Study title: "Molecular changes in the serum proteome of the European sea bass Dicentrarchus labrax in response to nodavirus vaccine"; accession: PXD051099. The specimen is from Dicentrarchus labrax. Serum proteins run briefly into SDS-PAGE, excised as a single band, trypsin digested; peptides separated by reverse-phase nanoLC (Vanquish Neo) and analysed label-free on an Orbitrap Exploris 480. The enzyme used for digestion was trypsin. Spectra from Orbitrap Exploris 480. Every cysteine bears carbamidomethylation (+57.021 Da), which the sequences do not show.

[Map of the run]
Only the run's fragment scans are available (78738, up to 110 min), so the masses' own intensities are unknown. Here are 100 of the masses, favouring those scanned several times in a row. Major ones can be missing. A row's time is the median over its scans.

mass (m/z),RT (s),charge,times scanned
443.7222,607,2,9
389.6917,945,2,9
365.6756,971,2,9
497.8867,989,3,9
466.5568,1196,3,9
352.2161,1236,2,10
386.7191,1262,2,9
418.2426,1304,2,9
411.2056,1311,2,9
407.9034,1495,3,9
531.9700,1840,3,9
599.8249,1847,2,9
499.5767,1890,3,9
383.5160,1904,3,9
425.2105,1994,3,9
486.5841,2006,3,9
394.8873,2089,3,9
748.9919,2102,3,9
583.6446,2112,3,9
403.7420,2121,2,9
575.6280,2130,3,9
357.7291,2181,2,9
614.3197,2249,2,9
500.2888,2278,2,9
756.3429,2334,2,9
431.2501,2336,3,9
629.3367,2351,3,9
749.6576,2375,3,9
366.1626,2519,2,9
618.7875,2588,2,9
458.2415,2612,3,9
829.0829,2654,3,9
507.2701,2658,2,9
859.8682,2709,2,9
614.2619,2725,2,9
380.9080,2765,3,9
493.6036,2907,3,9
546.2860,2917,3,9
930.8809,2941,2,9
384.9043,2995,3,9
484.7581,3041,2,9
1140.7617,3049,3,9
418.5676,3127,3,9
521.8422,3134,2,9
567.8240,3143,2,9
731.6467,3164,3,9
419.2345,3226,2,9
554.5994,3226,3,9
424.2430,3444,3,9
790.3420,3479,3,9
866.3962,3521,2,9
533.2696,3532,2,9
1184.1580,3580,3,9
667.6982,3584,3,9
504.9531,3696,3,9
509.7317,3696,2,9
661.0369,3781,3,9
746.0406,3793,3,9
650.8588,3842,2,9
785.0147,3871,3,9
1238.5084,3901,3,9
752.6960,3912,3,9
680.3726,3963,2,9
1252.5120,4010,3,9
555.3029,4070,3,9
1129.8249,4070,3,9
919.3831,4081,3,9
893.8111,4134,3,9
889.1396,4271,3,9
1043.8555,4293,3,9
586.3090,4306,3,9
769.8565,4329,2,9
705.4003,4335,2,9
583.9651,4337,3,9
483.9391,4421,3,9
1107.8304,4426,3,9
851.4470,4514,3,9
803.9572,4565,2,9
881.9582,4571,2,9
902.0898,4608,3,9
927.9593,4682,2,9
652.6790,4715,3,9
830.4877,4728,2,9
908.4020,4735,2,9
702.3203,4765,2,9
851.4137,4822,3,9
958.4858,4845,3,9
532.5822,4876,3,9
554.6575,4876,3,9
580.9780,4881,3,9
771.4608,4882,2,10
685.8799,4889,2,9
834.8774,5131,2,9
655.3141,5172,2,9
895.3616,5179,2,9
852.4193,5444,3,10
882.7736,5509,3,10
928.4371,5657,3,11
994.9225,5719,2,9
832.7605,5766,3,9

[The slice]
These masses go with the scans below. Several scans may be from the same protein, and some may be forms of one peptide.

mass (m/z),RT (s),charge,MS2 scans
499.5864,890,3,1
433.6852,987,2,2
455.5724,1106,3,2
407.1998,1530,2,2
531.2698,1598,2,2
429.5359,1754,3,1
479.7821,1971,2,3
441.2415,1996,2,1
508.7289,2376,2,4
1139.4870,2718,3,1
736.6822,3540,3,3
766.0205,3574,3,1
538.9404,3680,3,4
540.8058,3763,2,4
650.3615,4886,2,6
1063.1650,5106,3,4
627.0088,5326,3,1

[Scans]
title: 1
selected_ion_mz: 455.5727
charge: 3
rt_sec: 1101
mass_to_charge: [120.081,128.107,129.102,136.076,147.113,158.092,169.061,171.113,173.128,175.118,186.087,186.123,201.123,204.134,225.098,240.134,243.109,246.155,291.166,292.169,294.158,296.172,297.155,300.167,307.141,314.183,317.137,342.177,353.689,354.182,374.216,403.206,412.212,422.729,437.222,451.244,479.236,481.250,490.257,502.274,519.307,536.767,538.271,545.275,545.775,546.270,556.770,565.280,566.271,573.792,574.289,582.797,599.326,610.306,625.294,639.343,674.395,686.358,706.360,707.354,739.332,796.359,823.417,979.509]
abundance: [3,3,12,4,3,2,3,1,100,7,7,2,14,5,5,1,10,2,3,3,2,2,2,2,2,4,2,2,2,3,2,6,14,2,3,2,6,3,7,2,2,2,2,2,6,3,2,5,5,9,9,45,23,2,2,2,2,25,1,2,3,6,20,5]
Annotated peaks:
| m/z | ion |
|---|---|
| 175.118 | y1 |
| 246.155 | y2 |
| 374.216 | y3 |
| 502.274 | y4 |
| 599.326 | y5 |
| 300.167 | y5^2 |
| 686.358 | y6 |
| 823.417 | y7 |
| 412.212 | y7^2 |
| 979.509 | y9 |
| 490.257 | y9^2 |
| 582.797 | y11^2 |
| 639.343 | y12^2 |
| 201.123 | b2 |
| 158.092 | y1-NH3 |
| 403.206 | y7-H2O^2 |
| 481.250 | y9-H2O^2 |
| 545.275 | y10-H2O^2 |
| 545.775 | y10-NH3^2 |
| 573.792 | y11-H2O^2 |
| 574.289 | y11-NH3^2 |
| 240.134 | b3-H2O |
| 173.128 | a2 |
| 186.087 | int. GQ |
| 225.098 | int. HS |
| 243.109 | int. GQG |
| 294.158 | int. GVH |
Proposed sequence: SLGQGVHSPQQAR - 99%
Likely interfering peptide: IGNGETYR (2+), giving b2 171.113, b4 342.177, y5 625.294, y6 739.332, y7 796.359

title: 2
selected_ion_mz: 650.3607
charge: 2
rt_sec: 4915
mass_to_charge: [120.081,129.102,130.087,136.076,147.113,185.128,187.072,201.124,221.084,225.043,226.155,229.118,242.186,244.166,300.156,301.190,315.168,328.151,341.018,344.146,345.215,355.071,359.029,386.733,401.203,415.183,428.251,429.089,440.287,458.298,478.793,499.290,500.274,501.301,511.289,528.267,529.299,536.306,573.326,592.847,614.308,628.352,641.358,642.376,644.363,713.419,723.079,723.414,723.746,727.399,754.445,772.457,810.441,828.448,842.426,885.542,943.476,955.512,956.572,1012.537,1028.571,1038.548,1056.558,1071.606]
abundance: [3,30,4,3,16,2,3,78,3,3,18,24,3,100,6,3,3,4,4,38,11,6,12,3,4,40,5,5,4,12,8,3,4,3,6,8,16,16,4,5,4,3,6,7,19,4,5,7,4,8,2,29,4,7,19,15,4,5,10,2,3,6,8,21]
Annotated peaks: no assignments
Proposed sequence: no peptide assigned

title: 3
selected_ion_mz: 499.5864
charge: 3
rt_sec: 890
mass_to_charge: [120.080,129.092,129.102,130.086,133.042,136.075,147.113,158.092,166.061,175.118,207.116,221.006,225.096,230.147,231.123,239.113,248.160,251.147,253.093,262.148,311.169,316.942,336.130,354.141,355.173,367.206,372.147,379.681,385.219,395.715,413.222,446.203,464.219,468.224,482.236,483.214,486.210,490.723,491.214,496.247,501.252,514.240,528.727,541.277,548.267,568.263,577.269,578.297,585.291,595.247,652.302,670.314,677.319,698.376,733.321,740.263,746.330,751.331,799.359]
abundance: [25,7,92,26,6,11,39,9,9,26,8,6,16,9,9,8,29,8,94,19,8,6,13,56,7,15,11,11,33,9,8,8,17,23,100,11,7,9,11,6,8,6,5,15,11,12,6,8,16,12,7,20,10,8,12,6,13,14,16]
Annotated peaks:
| m/z | ion |
|---|---|
| 175.118 | y1 |
| 413.222 | y3 |
| 207.116 | y3^2 |
| 541.277 | y4 |
| 670.314 | y5 |
| 799.359 | y6 |
| 585.291 | b5 |
| 698.376 | b6 |
| 158.092 | y1-NH3 |
| 652.302 | y5-H2O |
| 311.169 | b3-NH3 |
| 568.263 | b5-NH3 |
Proposed sequence: KAQQELEEQTHR - 90%

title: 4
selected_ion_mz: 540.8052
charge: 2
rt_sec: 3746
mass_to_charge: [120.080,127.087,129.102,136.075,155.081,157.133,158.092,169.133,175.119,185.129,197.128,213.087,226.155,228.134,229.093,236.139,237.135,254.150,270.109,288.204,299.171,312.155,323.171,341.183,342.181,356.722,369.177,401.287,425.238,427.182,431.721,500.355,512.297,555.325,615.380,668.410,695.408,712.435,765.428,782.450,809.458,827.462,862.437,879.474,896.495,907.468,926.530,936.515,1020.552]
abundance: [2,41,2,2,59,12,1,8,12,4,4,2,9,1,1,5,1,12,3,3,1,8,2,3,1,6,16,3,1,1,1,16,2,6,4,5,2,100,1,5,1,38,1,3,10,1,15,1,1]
Annotated peaks:
| m/z | ion |
|---|---|
| 175.119 | y1 |
| 288.204 | y2 |
| 401.287 | y3 |
| 500.355 | y4 |
| 615.380 | y5 |
| 712.435 | y6 |
| 356.722 | y6^2 |
| 827.462 | y7 |
| 926.530 | y8 |
| 512.297 | y9^2 |
| 155.081 | b2 |
| 254.150 | b3 |
| 369.177 | b4 |
| 158.092 | y1-NH3 |
| 695.408 | y6-NH3 |
| 809.458 | y7-H2O |
| 236.139 | b3-H2O |
| 127.087 | a2 |
| 226.155 | a3 |
| 341.183 | a4 |
| 169.133 | int. PV-CO |
| 197.128 | int. PV |
| 213.087 | int. DP |
| 312.155 | int. PVD |
| 425.238 | int. PDVL |
| 427.182 | int. VDPD |
Proposed sequence: GPVDPDVLLR - 99%

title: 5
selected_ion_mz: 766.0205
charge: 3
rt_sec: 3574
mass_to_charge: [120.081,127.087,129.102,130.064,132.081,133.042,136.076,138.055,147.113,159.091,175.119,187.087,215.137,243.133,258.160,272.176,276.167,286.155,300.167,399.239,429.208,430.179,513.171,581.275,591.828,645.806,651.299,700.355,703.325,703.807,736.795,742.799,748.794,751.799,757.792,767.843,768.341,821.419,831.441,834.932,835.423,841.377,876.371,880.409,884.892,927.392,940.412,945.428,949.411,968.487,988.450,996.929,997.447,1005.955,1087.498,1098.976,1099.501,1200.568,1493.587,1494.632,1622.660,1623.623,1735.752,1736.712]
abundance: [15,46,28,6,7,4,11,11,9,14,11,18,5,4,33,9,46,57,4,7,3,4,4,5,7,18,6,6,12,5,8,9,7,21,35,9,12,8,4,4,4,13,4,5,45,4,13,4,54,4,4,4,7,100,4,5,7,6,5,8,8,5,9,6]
Annotated peaks:
| m/z | ion |
|---|---|
| 175.119 | y1 |
| 276.167 | y2 |
| 645.806 | y11^2 |
| 703.325 | y12^2 |
| 767.843 | y13^2 |
| 841.377 | y14^2 |
| 884.892 | y15^2 |
| 949.411 | y16^2 |
| 1005.955 | y17^2 |
| 286.155 | b2 |
| 399.239 | b3 |
| 876.371 | y15-NH3^2 |
| 940.412 | y16-H2O^2 |
| 997.447 | y17-NH3^2 |
| 988.450 | b8-H2O |
| 258.160 | a2 |
| 215.137 | int. LE-CO |
| 243.133 | int. LE |
| 120.081 | Imm-F |
| 159.091 | Imm-W |
| 768.341 | y13^2 M+1 |
Proposed sequence: VWLESFEDEQAASEQRDTR - 99%

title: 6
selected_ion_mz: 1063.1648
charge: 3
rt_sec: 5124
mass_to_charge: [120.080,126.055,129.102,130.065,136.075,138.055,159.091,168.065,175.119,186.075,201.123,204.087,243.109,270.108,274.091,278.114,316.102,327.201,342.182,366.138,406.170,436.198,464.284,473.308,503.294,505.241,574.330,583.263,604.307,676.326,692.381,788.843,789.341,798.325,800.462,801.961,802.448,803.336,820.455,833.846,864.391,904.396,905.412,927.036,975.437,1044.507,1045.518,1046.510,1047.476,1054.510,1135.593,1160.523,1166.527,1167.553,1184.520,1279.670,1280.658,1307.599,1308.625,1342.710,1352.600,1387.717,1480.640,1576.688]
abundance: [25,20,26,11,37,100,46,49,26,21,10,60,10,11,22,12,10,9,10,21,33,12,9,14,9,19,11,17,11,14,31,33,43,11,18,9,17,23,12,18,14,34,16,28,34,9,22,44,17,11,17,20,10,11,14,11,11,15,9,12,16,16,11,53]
Annotated peaks:
| m/z | ion |
|---|---|
| 175.119 | y1 |
| 436.198 | y3 |
| 583.263 | y4 |
| 904.396 | y7 |
| 975.437 | y8 |
| 1160.523 | y10 |
| 1307.599 | y11 |
| 1576.688 | y14 |
| 788.843 | y14^2 |
| 278.114 | b2 |
| 406.170 | b3 |
| 505.241 | b4 |
| 604.307 | b5 |
| 270.108 | int. PGD |
| 327.201 | int. QVV |
| 120.080 | Imm-F |
| 136.075 | Imm-Y |
| 789.341 | y14^2 M+1 |
Proposed sequence: YNQVVTYQTTVVNTPGDFNAATGYFTCR - 90%

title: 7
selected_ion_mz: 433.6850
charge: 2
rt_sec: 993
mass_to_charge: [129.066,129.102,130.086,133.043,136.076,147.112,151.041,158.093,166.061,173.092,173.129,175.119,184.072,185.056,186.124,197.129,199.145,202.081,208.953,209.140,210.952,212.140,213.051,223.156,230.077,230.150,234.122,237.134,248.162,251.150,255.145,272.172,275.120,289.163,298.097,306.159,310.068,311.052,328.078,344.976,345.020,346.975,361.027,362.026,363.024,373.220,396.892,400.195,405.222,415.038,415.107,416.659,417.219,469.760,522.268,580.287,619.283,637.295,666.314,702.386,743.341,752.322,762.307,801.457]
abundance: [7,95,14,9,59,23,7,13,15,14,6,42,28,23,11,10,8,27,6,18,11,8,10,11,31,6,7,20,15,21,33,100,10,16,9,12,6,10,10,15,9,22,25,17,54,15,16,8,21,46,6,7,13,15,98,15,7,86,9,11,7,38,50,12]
Annotated peaks:
| m/z | ion |
|---|---|
| 175.119 | y1 |
| 272.172 | y2 |
| 522.268 | y4 |
| 637.295 | y5 |
| 752.322 | y6 |
| 230.077 | b2 |
| 158.093 | y1-NH3 |
| 255.145 | y2-NH3 |
| 619.283 | y5-H2O |
| 213.051 | b2-NH3 |
| 328.078 | b3-NH3 |
| 415.107 | b4-NH3 |
| 202.081 | a2 |
| 136.076 | Imm-Y |
Proposed sequence: NDDSYPR - 99%

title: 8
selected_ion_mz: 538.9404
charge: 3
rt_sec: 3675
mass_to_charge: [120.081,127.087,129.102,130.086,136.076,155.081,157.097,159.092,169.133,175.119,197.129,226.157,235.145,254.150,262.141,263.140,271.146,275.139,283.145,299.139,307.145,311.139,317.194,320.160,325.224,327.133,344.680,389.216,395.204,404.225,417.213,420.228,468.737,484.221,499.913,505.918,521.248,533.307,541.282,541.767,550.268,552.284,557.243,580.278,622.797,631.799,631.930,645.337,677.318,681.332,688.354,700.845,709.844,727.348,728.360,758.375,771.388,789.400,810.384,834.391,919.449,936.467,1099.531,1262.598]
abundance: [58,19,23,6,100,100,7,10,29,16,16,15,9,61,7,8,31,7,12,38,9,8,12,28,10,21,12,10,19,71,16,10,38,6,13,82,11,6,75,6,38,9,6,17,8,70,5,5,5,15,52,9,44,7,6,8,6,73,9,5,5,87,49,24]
Annotated peaks:
| m/z | ion |
|---|---|
| 175.119 | y1 |
| 317.194 | y3 |
| 404.225 | y4 |
| 541.282 | y5 |
| 271.146 | y5^2 |
| 688.354 | y6 |
| 344.680 | y6^2 |
| 789.400 | y7 |
| 395.204 | y7^2 |
| 936.467 | y8 |
| 468.737 | y8^2 |
| 1099.531 | y9 |
| 550.268 | y9^2 |
| 1262.598 | y10 |
| 631.799 | y10^2 |
| 681.332 | y11^2 |
| 709.844 | y12^2 |
| 758.375 | y13^2 |
| 505.918 | y13^3 |
| 197.129 | b2 |
| 254.150 | b3 |
| 262.141 | y5-H2O^2 |
| 771.388 | y7-H2O |
| 919.449 | y8-NH3 |
| 622.797 | y10-H2O^2 |
| 700.845 | y12-H2O^2 |
| 169.133 | a2 |
| 226.157 | a3 |
| 127.087 | int. PG-CO |
| 129.102 | int. GV-CO |
| 155.081 | int. PG |
| 157.097 | int. GV |
| 235.145 | int. VY-CO |
| 263.140 | int. VY |
| 283.145 | int. YF-CO |
| 299.139 | int. YY-CO |
| 311.139 | int. YF |
| 320.160 | int. GVY |
| 327.133 | int. YY |
| 417.213 | int. PGVY |
| 580.278 | int. PGVYY |
| 727.348 | int. PGVYYF |
| 120.081 | Imm-F |
| 136.076 | Imm-Y |
Proposed sequence: VPGVYYFTFHSAAR - 99%

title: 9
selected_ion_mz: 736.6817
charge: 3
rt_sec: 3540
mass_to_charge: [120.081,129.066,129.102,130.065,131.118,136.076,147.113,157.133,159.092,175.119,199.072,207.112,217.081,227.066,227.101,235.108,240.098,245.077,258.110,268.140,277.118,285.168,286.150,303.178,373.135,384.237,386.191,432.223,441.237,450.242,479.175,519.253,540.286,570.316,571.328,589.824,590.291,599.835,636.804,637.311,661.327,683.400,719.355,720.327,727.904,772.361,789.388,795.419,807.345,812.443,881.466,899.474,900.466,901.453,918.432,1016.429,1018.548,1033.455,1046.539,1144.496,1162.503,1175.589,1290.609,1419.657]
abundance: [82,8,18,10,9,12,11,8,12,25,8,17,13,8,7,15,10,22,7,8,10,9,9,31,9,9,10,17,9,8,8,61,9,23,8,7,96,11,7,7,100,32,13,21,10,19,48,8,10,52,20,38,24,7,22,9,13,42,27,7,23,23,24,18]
Annotated peaks:
| m/z | ion |
|---|---|
| 175.119 | y1 |
| 303.178 | y2 |
| 432.223 | y3 |
| 519.253 | y4 |
| 590.291 | y5 |
| 661.327 | y6 |
| 789.388 | y7 |
| 918.432 | y8 |
| 1033.455 | y9 |
| 1162.503 | y10 |
| 285.168 | b2 |
| 384.237 | b3 |
| 570.316 | b4 |
| 683.400 | b5 |
| 812.443 | b6 |
| 899.474 | b7 |
| 450.242 | b7^2 |
| 1046.539 | b8 |
| 1175.589 | b9 |
| 1290.609 | b10 |
| 1419.657 | b11 |
| 286.150 | y2-NH3 |
| 772.361 | y7-NH3 |
| 386.191 | y7-H2O^2 |
| 1016.429 | y9-NH3 |
| 1144.496 | y10-H2O |
| 268.140 | b2-NH3 |
| 795.419 | b6-NH3 |
| 881.466 | b7-H2O |
| 441.237 | b7-H2O^2 |
| 636.804 | b10-H2O^2 |
| 1018.548 | a8 |
| 199.072 | int. ES-H2O |
| 207.112 | int. SF-CO |
| 217.081 | int. ES |
| 227.066 | int. ED-H2O |
| 235.108 | int. SF |
| 240.098 | int. EQ-H2O |
| 245.077 | int. ED |
| 258.110 | int. EQ |
| 277.118 | int. FE |
| 373.135 | int. DEQ |
| 479.175 | int. SFED |
| 120.081 | Imm-F |
| 159.092 | Imm-W |
| 637.311 | b10-H2O^2 M+1 |
Proposed sequence: QRVWLESFEDEQAASEQR - 98%

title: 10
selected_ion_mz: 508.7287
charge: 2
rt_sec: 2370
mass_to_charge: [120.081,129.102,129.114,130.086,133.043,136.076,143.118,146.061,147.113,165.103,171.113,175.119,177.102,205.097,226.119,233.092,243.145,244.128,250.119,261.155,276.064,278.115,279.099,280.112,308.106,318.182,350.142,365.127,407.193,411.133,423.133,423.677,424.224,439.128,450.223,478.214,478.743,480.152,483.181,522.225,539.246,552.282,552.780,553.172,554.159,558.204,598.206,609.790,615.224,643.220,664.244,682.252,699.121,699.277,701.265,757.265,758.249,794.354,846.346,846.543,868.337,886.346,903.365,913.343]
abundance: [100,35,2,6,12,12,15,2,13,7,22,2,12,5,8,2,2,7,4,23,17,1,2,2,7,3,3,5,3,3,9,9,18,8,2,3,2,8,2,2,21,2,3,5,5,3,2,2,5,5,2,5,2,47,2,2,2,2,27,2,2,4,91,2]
Annotated peaks:
| m/z | ion |
|---|---|
| 147.113 | y1 |
| 261.155 | y2 |
| 424.224 | y3 |
| 539.246 | y4 |
| 699.277 | y5 |
| 350.142 | y5^2 |
| 846.346 | y6 |
| 423.677 | y6^2 |
| 903.365 | y7 |
| 171.113 | b2 |
| 318.182 | b3 |
| 478.214 | b4 |
| 129.102 | y1-H2O |
| 130.086 | y1-NH3 |
| 243.145 | y2-H2O |
| 244.128 | y2-NH3 |
| 407.193 | y3-NH3 |
| 522.225 | y4-NH3 |
| 682.252 | y5-NH3 |
| 886.346 | y7-NH3 |
| 143.118 | a2 |
| 177.102 | int. GF-CO |
| 205.097 | int. GF |
| 250.119 | int. YN-CO |
| 276.064 | int. CD |
| 278.115 | int. YN |
| 279.099 | int. DY |
| 280.112 | int. FC-CO |
| 308.106 | int. FC |
| 365.127 | int. GFC |
| 423.133 | int. FCD |
| 439.128 | int. CDY |
| 480.152 | int. GFCD |
| 553.172 | int. CDYN |
| 120.081 | Imm-F |
| 133.043 | Imm-C(cam) |
| 136.076 | Imm-Y |
Proposed sequence: LGFCDYNK - 99%

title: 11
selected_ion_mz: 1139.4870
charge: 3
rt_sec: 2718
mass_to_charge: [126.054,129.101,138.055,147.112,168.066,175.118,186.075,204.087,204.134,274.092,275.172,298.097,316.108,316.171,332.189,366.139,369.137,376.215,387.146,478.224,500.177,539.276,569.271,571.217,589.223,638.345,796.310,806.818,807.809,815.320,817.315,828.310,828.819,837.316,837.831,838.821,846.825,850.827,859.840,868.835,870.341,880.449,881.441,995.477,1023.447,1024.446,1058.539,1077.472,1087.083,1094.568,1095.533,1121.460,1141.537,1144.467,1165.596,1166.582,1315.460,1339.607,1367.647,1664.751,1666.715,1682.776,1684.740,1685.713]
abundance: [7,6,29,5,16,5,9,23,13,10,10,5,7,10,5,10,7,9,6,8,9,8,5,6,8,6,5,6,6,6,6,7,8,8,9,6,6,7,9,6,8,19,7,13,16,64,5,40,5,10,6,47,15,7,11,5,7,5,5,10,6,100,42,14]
Annotated peaks: no assignments
Proposed sequence: no peptide assigned

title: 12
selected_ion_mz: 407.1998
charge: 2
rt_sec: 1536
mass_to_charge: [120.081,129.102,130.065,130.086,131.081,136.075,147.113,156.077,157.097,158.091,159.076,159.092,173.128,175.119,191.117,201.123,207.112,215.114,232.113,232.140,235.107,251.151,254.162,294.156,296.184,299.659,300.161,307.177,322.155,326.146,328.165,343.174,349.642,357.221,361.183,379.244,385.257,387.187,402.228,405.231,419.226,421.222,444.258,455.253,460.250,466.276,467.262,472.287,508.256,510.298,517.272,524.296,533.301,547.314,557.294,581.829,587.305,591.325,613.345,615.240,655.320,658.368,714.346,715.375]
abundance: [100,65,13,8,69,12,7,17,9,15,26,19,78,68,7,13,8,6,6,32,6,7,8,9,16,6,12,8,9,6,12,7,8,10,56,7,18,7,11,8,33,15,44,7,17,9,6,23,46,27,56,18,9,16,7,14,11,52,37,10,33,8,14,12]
Annotated peaks:
| m/z | ion |
|---|---|
| 175.119 | y1 |
| 322.155 | y2 |
| 421.222 | y3 |
| 508.256 | y4 |
| 655.320 | y5 |
| 328.165 | y5^2 |
| 159.076 | b2 |
| 158.091 | y1-NH3 |
| 357.221 | y3-CH4SO |
| 444.258 | y4-CH4SO |
| 591.325 | y5-CH4SO |
| 131.081 | a2 |
| 120.081 | Imm-F |
Proposed sequence: SAFSVM[Oxidation]R - 99%
Likely interfering peptide: TVKEELGVEGR (3+), giving b2 201.123, y2 232.140, y3 361.183, y4 460.250, y5 517.272, b5 587.305

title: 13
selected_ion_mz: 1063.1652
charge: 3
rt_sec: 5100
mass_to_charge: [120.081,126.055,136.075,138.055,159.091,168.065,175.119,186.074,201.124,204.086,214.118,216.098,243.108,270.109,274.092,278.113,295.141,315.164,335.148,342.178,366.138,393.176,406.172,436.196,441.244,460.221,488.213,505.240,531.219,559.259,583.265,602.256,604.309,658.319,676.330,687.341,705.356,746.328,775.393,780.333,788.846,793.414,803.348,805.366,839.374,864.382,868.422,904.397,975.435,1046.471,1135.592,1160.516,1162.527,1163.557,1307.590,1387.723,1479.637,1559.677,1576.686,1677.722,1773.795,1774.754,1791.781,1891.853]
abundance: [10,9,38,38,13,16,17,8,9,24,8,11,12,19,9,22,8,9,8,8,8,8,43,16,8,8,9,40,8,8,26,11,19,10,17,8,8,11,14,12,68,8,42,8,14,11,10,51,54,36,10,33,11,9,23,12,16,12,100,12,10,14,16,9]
Same precursor as scan 6 and at about the same time. The peaks in common include that scan's y3, y4, y7, y8, y10, y11, y14 and y14^2.
Annotated peaks:
| m/z | ion |
|---|---|
| 175.119 | y1 |
| 335.148 | y2 |
| 436.196 | y3 |
| 583.265 | y4 |
| 746.328 | y5 |
| 803.348 | y6 |
| 904.397 | y7 |
| 975.435 | y8 |
| 1046.471 | y9 |
| 1160.516 | y10 |
| 1307.590 | y11 |
| 1479.637 | y13 |
| 1576.686 | y14 |
| 788.846 | y14^2 |
| 1677.722 | y15 |
| 839.374 | y15^2 |
| 1791.781 | y16 |
| 278.113 | b2 |
| 406.172 | b3 |
| 505.240 | b4 |
| 604.309 | b5 |
| 705.356 | b6 |
| 868.422 | b7 |
| 393.176 | y6-H2O^2 |
| 780.333 | y14-NH3^2 |
| 1774.754 | y16-NH3 |
| 687.341 | b6-H2O |
| 201.124 | int. VT |
| 214.118 | int. VN |
| 216.098 | int. NT |
| 243.108 | int. NQ |
| 270.109 | int. PGD |
| 315.164 | int. VNT |
| 342.178 | int. NQV |
| 441.244 | int. NQVV |
| 531.219 | int. PGDFN |
| 602.256 | int. PGDFNA |
| 120.081 | Imm-F |
| 136.075 | Imm-Y |
Proposed sequence: YNQVVTYQTTVVNTPGDFNAATGYFTCR - 99%

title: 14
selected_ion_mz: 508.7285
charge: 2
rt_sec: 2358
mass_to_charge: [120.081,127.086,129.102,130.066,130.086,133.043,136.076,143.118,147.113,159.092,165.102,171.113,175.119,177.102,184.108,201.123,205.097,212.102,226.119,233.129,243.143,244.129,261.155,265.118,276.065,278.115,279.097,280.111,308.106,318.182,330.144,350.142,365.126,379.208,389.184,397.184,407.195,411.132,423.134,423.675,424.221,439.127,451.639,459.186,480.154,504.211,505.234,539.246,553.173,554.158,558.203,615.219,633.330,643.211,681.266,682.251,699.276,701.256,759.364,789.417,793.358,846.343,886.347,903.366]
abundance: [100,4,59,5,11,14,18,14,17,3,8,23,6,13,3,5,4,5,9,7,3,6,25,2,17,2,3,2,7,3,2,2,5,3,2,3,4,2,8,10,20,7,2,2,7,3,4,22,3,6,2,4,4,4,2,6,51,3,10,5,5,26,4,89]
The same precursor as scan 10 and at about the same time. Recurring here: scan 10's y2, y3, y4, y5, y5^2, y6, y6^2 and y7.
Annotated peaks:
| m/z | ion |
|---|---|
| 147.113 | y1 |
| 261.155 | y2 |
| 424.221 | y3 |
| 539.246 | y4 |
| 699.276 | y5 |
| 350.142 | y5^2 |
| 846.343 | y6 |
| 423.675 | y6^2 |
| 903.366 | y7 |
| 171.113 | b2 |
| 318.182 | b3 |
| 129.102 | y1-H2O |
| 130.086 | y1-NH3 |
| 243.143 | y2-H2O |
| 244.129 | y2-NH3 |
| 407.195 | y3-NH3 |
| 681.266 | y5-H2O |
| 682.251 | y5-NH3 |
| 886.347 | y7-NH3 |
| 143.118 | a2 |
| 177.102 | int. GF-CO |
| 205.097 | int. GF |
| 276.065 | int. CD |
| 278.115 | int. YN |
| 279.097 | int. DY |
| 280.111 | int. FC-CO |
| 308.106 | int. FC |
| 365.126 | int. GFC |
| 423.134 | int. FCD |
| 439.127 | int. CDY |
| 480.154 | int. GFCD |
| 553.173 | int. CDYN |
| 120.081 | Imm-F |
| 133.043 | Imm-C(cam) |
| 136.076 | Imm-Y |
Proposed sequence: LGFCDYNK - 99%

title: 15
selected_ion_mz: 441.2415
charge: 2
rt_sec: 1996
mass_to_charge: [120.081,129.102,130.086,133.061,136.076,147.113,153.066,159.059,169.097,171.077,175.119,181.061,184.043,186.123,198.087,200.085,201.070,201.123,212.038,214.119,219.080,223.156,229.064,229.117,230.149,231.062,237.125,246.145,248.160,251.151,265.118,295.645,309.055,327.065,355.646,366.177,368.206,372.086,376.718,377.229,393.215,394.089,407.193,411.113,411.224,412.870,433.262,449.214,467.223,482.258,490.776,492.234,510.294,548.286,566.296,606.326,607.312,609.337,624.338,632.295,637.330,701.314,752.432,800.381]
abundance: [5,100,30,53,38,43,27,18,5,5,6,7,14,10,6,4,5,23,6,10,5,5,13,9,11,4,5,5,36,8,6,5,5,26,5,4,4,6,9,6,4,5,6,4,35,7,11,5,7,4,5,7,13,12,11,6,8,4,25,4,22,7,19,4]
Annotated peaks: no assignments
Proposed sequence: no confident match

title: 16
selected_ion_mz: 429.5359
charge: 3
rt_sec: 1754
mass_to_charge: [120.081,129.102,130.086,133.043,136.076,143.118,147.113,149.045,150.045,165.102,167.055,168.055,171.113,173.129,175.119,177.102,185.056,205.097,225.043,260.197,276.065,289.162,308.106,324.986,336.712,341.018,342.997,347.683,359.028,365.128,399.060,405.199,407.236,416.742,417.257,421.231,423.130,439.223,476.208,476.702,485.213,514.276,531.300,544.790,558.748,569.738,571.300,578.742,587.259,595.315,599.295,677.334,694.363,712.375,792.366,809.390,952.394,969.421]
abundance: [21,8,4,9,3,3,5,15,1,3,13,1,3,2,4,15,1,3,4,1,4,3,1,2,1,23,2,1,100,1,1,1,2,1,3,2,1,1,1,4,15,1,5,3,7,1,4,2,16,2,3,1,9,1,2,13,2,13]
Relative to scan 10, the neutral mass is about 270.14 Da heavier. Recurring here: scan 10's b2. Shifted by that mass: scan 10's y1 to 417.257 (y3 here), y2 to 531.300 (y4 here), y3 to 694.363 (y5 here), y4 to 809.390 (y6 here), y5 to 969.421 (y7 here).
Annotated peaks:
| m/z | ion |
|---|---|
| 175.119 | y1 |
| 289.162 | y2 |
| 417.257 | y3 |
| 531.300 | y4 |
| 694.363 | y5 |
| 347.683 | y5^2 |
| 809.390 | y6 |
| 405.199 | y6^2 |
| 969.421 | y7 |
| 485.213 | y7^2 |
| 558.748 | y8^2 |
| 587.259 | y9^2 |
| 171.113 | b2 |
| 514.276 | y4-NH3 |
| 677.334 | y5-NH3 |
| 792.366 | y6-NH3 |
| 952.394 | y7-NH3 |
| 476.208 | y7-H2O^2 |
| 476.702 | y7-NH3^2 |
| 578.742 | y9-NH3^2 |
| 143.118 | a2 |
| 365.128 | int. GFC |
| 423.130 | int. FCD |
| 120.081 | Imm-F |
| 133.043 | Imm-C(cam) |
| 136.076 | Imm-Y |
Proposed sequence: LGFCDYNKNR - 99%

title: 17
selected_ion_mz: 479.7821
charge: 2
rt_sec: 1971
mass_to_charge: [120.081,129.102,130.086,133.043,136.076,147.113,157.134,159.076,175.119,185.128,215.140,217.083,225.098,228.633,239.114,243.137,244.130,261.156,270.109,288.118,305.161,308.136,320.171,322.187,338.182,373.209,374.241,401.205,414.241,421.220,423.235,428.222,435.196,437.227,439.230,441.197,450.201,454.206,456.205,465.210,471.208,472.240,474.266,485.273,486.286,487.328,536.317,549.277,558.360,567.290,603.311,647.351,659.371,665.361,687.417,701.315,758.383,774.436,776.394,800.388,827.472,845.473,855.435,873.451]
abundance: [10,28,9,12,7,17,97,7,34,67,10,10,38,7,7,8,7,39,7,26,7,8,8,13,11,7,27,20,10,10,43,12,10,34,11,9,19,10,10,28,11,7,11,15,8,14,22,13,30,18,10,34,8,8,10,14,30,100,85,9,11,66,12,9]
Annotated peaks:
| m/z | ion |
|---|---|
| 147.113 | y1 |
| 261.156 | y2 |
| 374.241 | y3 |
| 487.328 | y4 |
| 558.360 | y5 |
| 774.436 | y7 |
| 845.473 | y8 |
| 423.235 | y8^2 |
| 185.128 | b2 |
| 401.205 | b4 |
| 472.240 | b5 |
| 129.102 | y1-H2O |
| 130.086 | y1-NH3 |
| 244.130 | y2-NH3 |
| 157.134 | a2 |
| 373.209 | a4 |
| 159.076 | int. AS |
| 217.083 | int. SE |
| 270.109 | int. ASE-H2O |
| 288.118 | int. ASE |
Proposed sequence: IASEALLNK - 99%

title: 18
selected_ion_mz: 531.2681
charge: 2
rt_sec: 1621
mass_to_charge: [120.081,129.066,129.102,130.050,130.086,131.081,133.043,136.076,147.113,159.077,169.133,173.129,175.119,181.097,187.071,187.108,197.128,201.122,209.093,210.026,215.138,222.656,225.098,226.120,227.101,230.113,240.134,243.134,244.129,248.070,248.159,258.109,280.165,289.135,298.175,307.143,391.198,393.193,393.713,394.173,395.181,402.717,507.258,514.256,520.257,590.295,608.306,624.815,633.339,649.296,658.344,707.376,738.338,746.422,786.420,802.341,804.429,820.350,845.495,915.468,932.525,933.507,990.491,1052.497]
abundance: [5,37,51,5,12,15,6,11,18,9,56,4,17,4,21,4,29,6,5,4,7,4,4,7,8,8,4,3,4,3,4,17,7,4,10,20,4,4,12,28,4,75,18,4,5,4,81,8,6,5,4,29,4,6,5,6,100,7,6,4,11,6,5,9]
Annotated peaks:
| m/z | ion |
|---|---|
| 147.113 | y1 |
| 307.143 | y2 |
| 394.173 | y3 |
| 507.258 | y4 |
| 608.306 | y5 |
| 707.376 | y6 |
| 804.429 | y7 |
| 402.717 | y7^2 |
| 990.491 | y9 |
| 129.066 | b2 |
| 258.109 | b3 |
| 129.102 | y1-H2O |
| 130.086 | y1-NH3 |
| 289.135 | y2-H2O |
| 590.295 | y5-H2O |
| 786.420 | y7-H2O |
| 393.713 | y7-H2O^2 |
| 230.113 | a3 |
| 159.077 | int. GE-CO |
| 169.133 | int. PV-CO |
| 173.129 | int. VT-CO |
| 187.071 | int. GE |
| 197.128 | int. PV |
| 201.122 | int. VT |
| 209.093 | int. EP-H2O |
| 215.138 | int. TL |
| 227.101 | int. EP |
| 248.070 | int. SC |
| 280.165 | int. PVT-H2O |
| 298.175 | int. PVT |
| 133.043 | Imm-C(cam) |
Proposed sequence: AGEPVTLSCK - 99%
Likely interfering peptide: KSVLLNVCK (2+), giving y4 520.257, y5 633.339, y6 746.422, y7 845.495, y8 932.525

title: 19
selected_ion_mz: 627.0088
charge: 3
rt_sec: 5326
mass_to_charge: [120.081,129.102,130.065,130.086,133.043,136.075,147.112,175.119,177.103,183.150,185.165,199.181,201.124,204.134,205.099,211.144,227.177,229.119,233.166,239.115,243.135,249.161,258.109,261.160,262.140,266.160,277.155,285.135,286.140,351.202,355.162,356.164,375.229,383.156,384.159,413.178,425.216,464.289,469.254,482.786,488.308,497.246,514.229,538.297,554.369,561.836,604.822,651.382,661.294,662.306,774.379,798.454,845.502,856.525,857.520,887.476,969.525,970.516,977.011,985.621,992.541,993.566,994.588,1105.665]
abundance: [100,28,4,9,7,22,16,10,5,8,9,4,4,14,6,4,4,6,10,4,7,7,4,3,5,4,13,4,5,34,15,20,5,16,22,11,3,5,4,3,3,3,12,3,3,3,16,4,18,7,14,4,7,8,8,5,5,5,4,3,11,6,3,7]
Annotated peaks:
| m/z | ion |
|---|---|
| 413.178 | y3 |
| 514.229 | y4 |
| 661.294 | y5 |
| 774.379 | y6 |
| 887.476 | y7 |
| 554.369 | b5 |
| 845.502 | b8 |
| 992.541 | b9 |
| 258.109 | y2-H2O |
| 120.081 | Imm-F |
Proposed sequence: AKQIIFSGFLLFTHQE - 90%

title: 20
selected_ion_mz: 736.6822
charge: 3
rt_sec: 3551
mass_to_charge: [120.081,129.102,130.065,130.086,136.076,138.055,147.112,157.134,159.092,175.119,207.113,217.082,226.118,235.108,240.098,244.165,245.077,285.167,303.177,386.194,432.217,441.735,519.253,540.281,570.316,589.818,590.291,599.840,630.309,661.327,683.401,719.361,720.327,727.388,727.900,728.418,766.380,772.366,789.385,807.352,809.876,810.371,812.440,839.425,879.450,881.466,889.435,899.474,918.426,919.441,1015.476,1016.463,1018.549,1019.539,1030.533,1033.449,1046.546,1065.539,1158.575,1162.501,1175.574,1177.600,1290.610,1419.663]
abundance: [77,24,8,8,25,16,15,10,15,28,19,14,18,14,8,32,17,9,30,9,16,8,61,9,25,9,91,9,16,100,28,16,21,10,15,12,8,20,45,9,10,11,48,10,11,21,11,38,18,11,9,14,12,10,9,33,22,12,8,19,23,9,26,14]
Same precursor as scan 9 and at about the same time. Recurring here: that scan's y3, y4, y5, y6, y7, y8, y9 and y10.
Annotated peaks:
| m/z | ion |
|---|---|
| 175.119 | y1 |
| 303.177 | y2 |
| 432.217 | y3 |
| 519.253 | y4 |
| 590.291 | y5 |
| 661.327 | y6 |
| 789.385 | y7 |
| 918.426 | y8 |
| 1033.449 | y9 |
| 1162.501 | y10 |
| 285.167 | b2 |
| 570.316 | b4 |
| 683.401 | b5 |
| 812.440 | b6 |
| 899.474 | b7 |
| 1046.546 | b8 |
| 1175.574 | b9 |
| 1290.610 | b10 |
| 1419.663 | b11 |
| 809.876 | b13^2 |
| 772.366 | y7-NH3 |
| 386.194 | y7-H2O^2 |
| 881.466 | b7-H2O |
| 1018.549 | a8 |
| 207.113 | int. SF-CO |
| 217.082 | int. ES |
| 235.108 | int. SF |
| 245.077 | int. ED |
| 120.081 | Imm-F |
| 159.092 | Imm-W |
| 810.371 | b13^2 M+1 |
Proposed sequence: QRVWLESFEDEQAASEQR - 99%

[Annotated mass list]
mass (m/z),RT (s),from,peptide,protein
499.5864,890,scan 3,KAQQELEEQTHR,msna
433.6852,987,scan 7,NDDSYPR,Complement C1q A chain (A0A8C4GNB7)
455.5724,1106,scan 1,SLGQGVHSPQQAR,Complement C1q A chain (A0A8C4GNB7)
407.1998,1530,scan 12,SAFSVM[Oxidation]R,Complement C1q A chain (A0A8C4GNB7)
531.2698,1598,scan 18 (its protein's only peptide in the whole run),AGEPVTLSCK,Immunoglobulin heavy variable 1-4 (A0A8P4G3L5) (rests on one peptide)
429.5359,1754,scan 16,LGFCDYNKNR,Complement C1q A chain (A0A8C4GNB7)
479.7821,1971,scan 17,IASEALLNK,Complement C1q A chain (A0A8C4GNB7)
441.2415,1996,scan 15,unlabelled,-
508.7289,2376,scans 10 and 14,LGFCDYNK,Complement C1q A chain (A0A8C4GNB7)
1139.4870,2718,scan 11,unlabelled,-
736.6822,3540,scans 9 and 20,QRVWLESFEDEQAASEQR,Complement C1q A chain (A0A8C4GNB7)
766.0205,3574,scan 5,VWLESFEDEQAASEQRDTR,Complement C1q A chain (A0A8C4GNB7)
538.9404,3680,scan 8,VPGVYYFTFHSAAR,Complement C1q A chain (A0A8C4GNB7)
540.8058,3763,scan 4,GPVDPDVLLR,Complement C1q A chain (A0A8C4GNB7)
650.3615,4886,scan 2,unlabelled,-
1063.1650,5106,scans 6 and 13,YNQVVTYQTTVVNTPGDFNAATGYFTCR,Complement C1q A chain (A0A8C4GNB7)
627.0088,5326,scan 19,AKQIIFSGFLLFTHQE,Complement C1q A chain (A0A8C4GNB7)

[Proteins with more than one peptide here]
- Scans 1, 4, 5, 6, 7, 8, 9, 10, 12, 13, 14, 16, 17, 19 and 20: 12 peptides of Complement C1q A chain (LOC127371330, A0A8C4GNB7). These scans cover residues 60-69, 110-178, 185-203 and 221-257 of its 257 residues.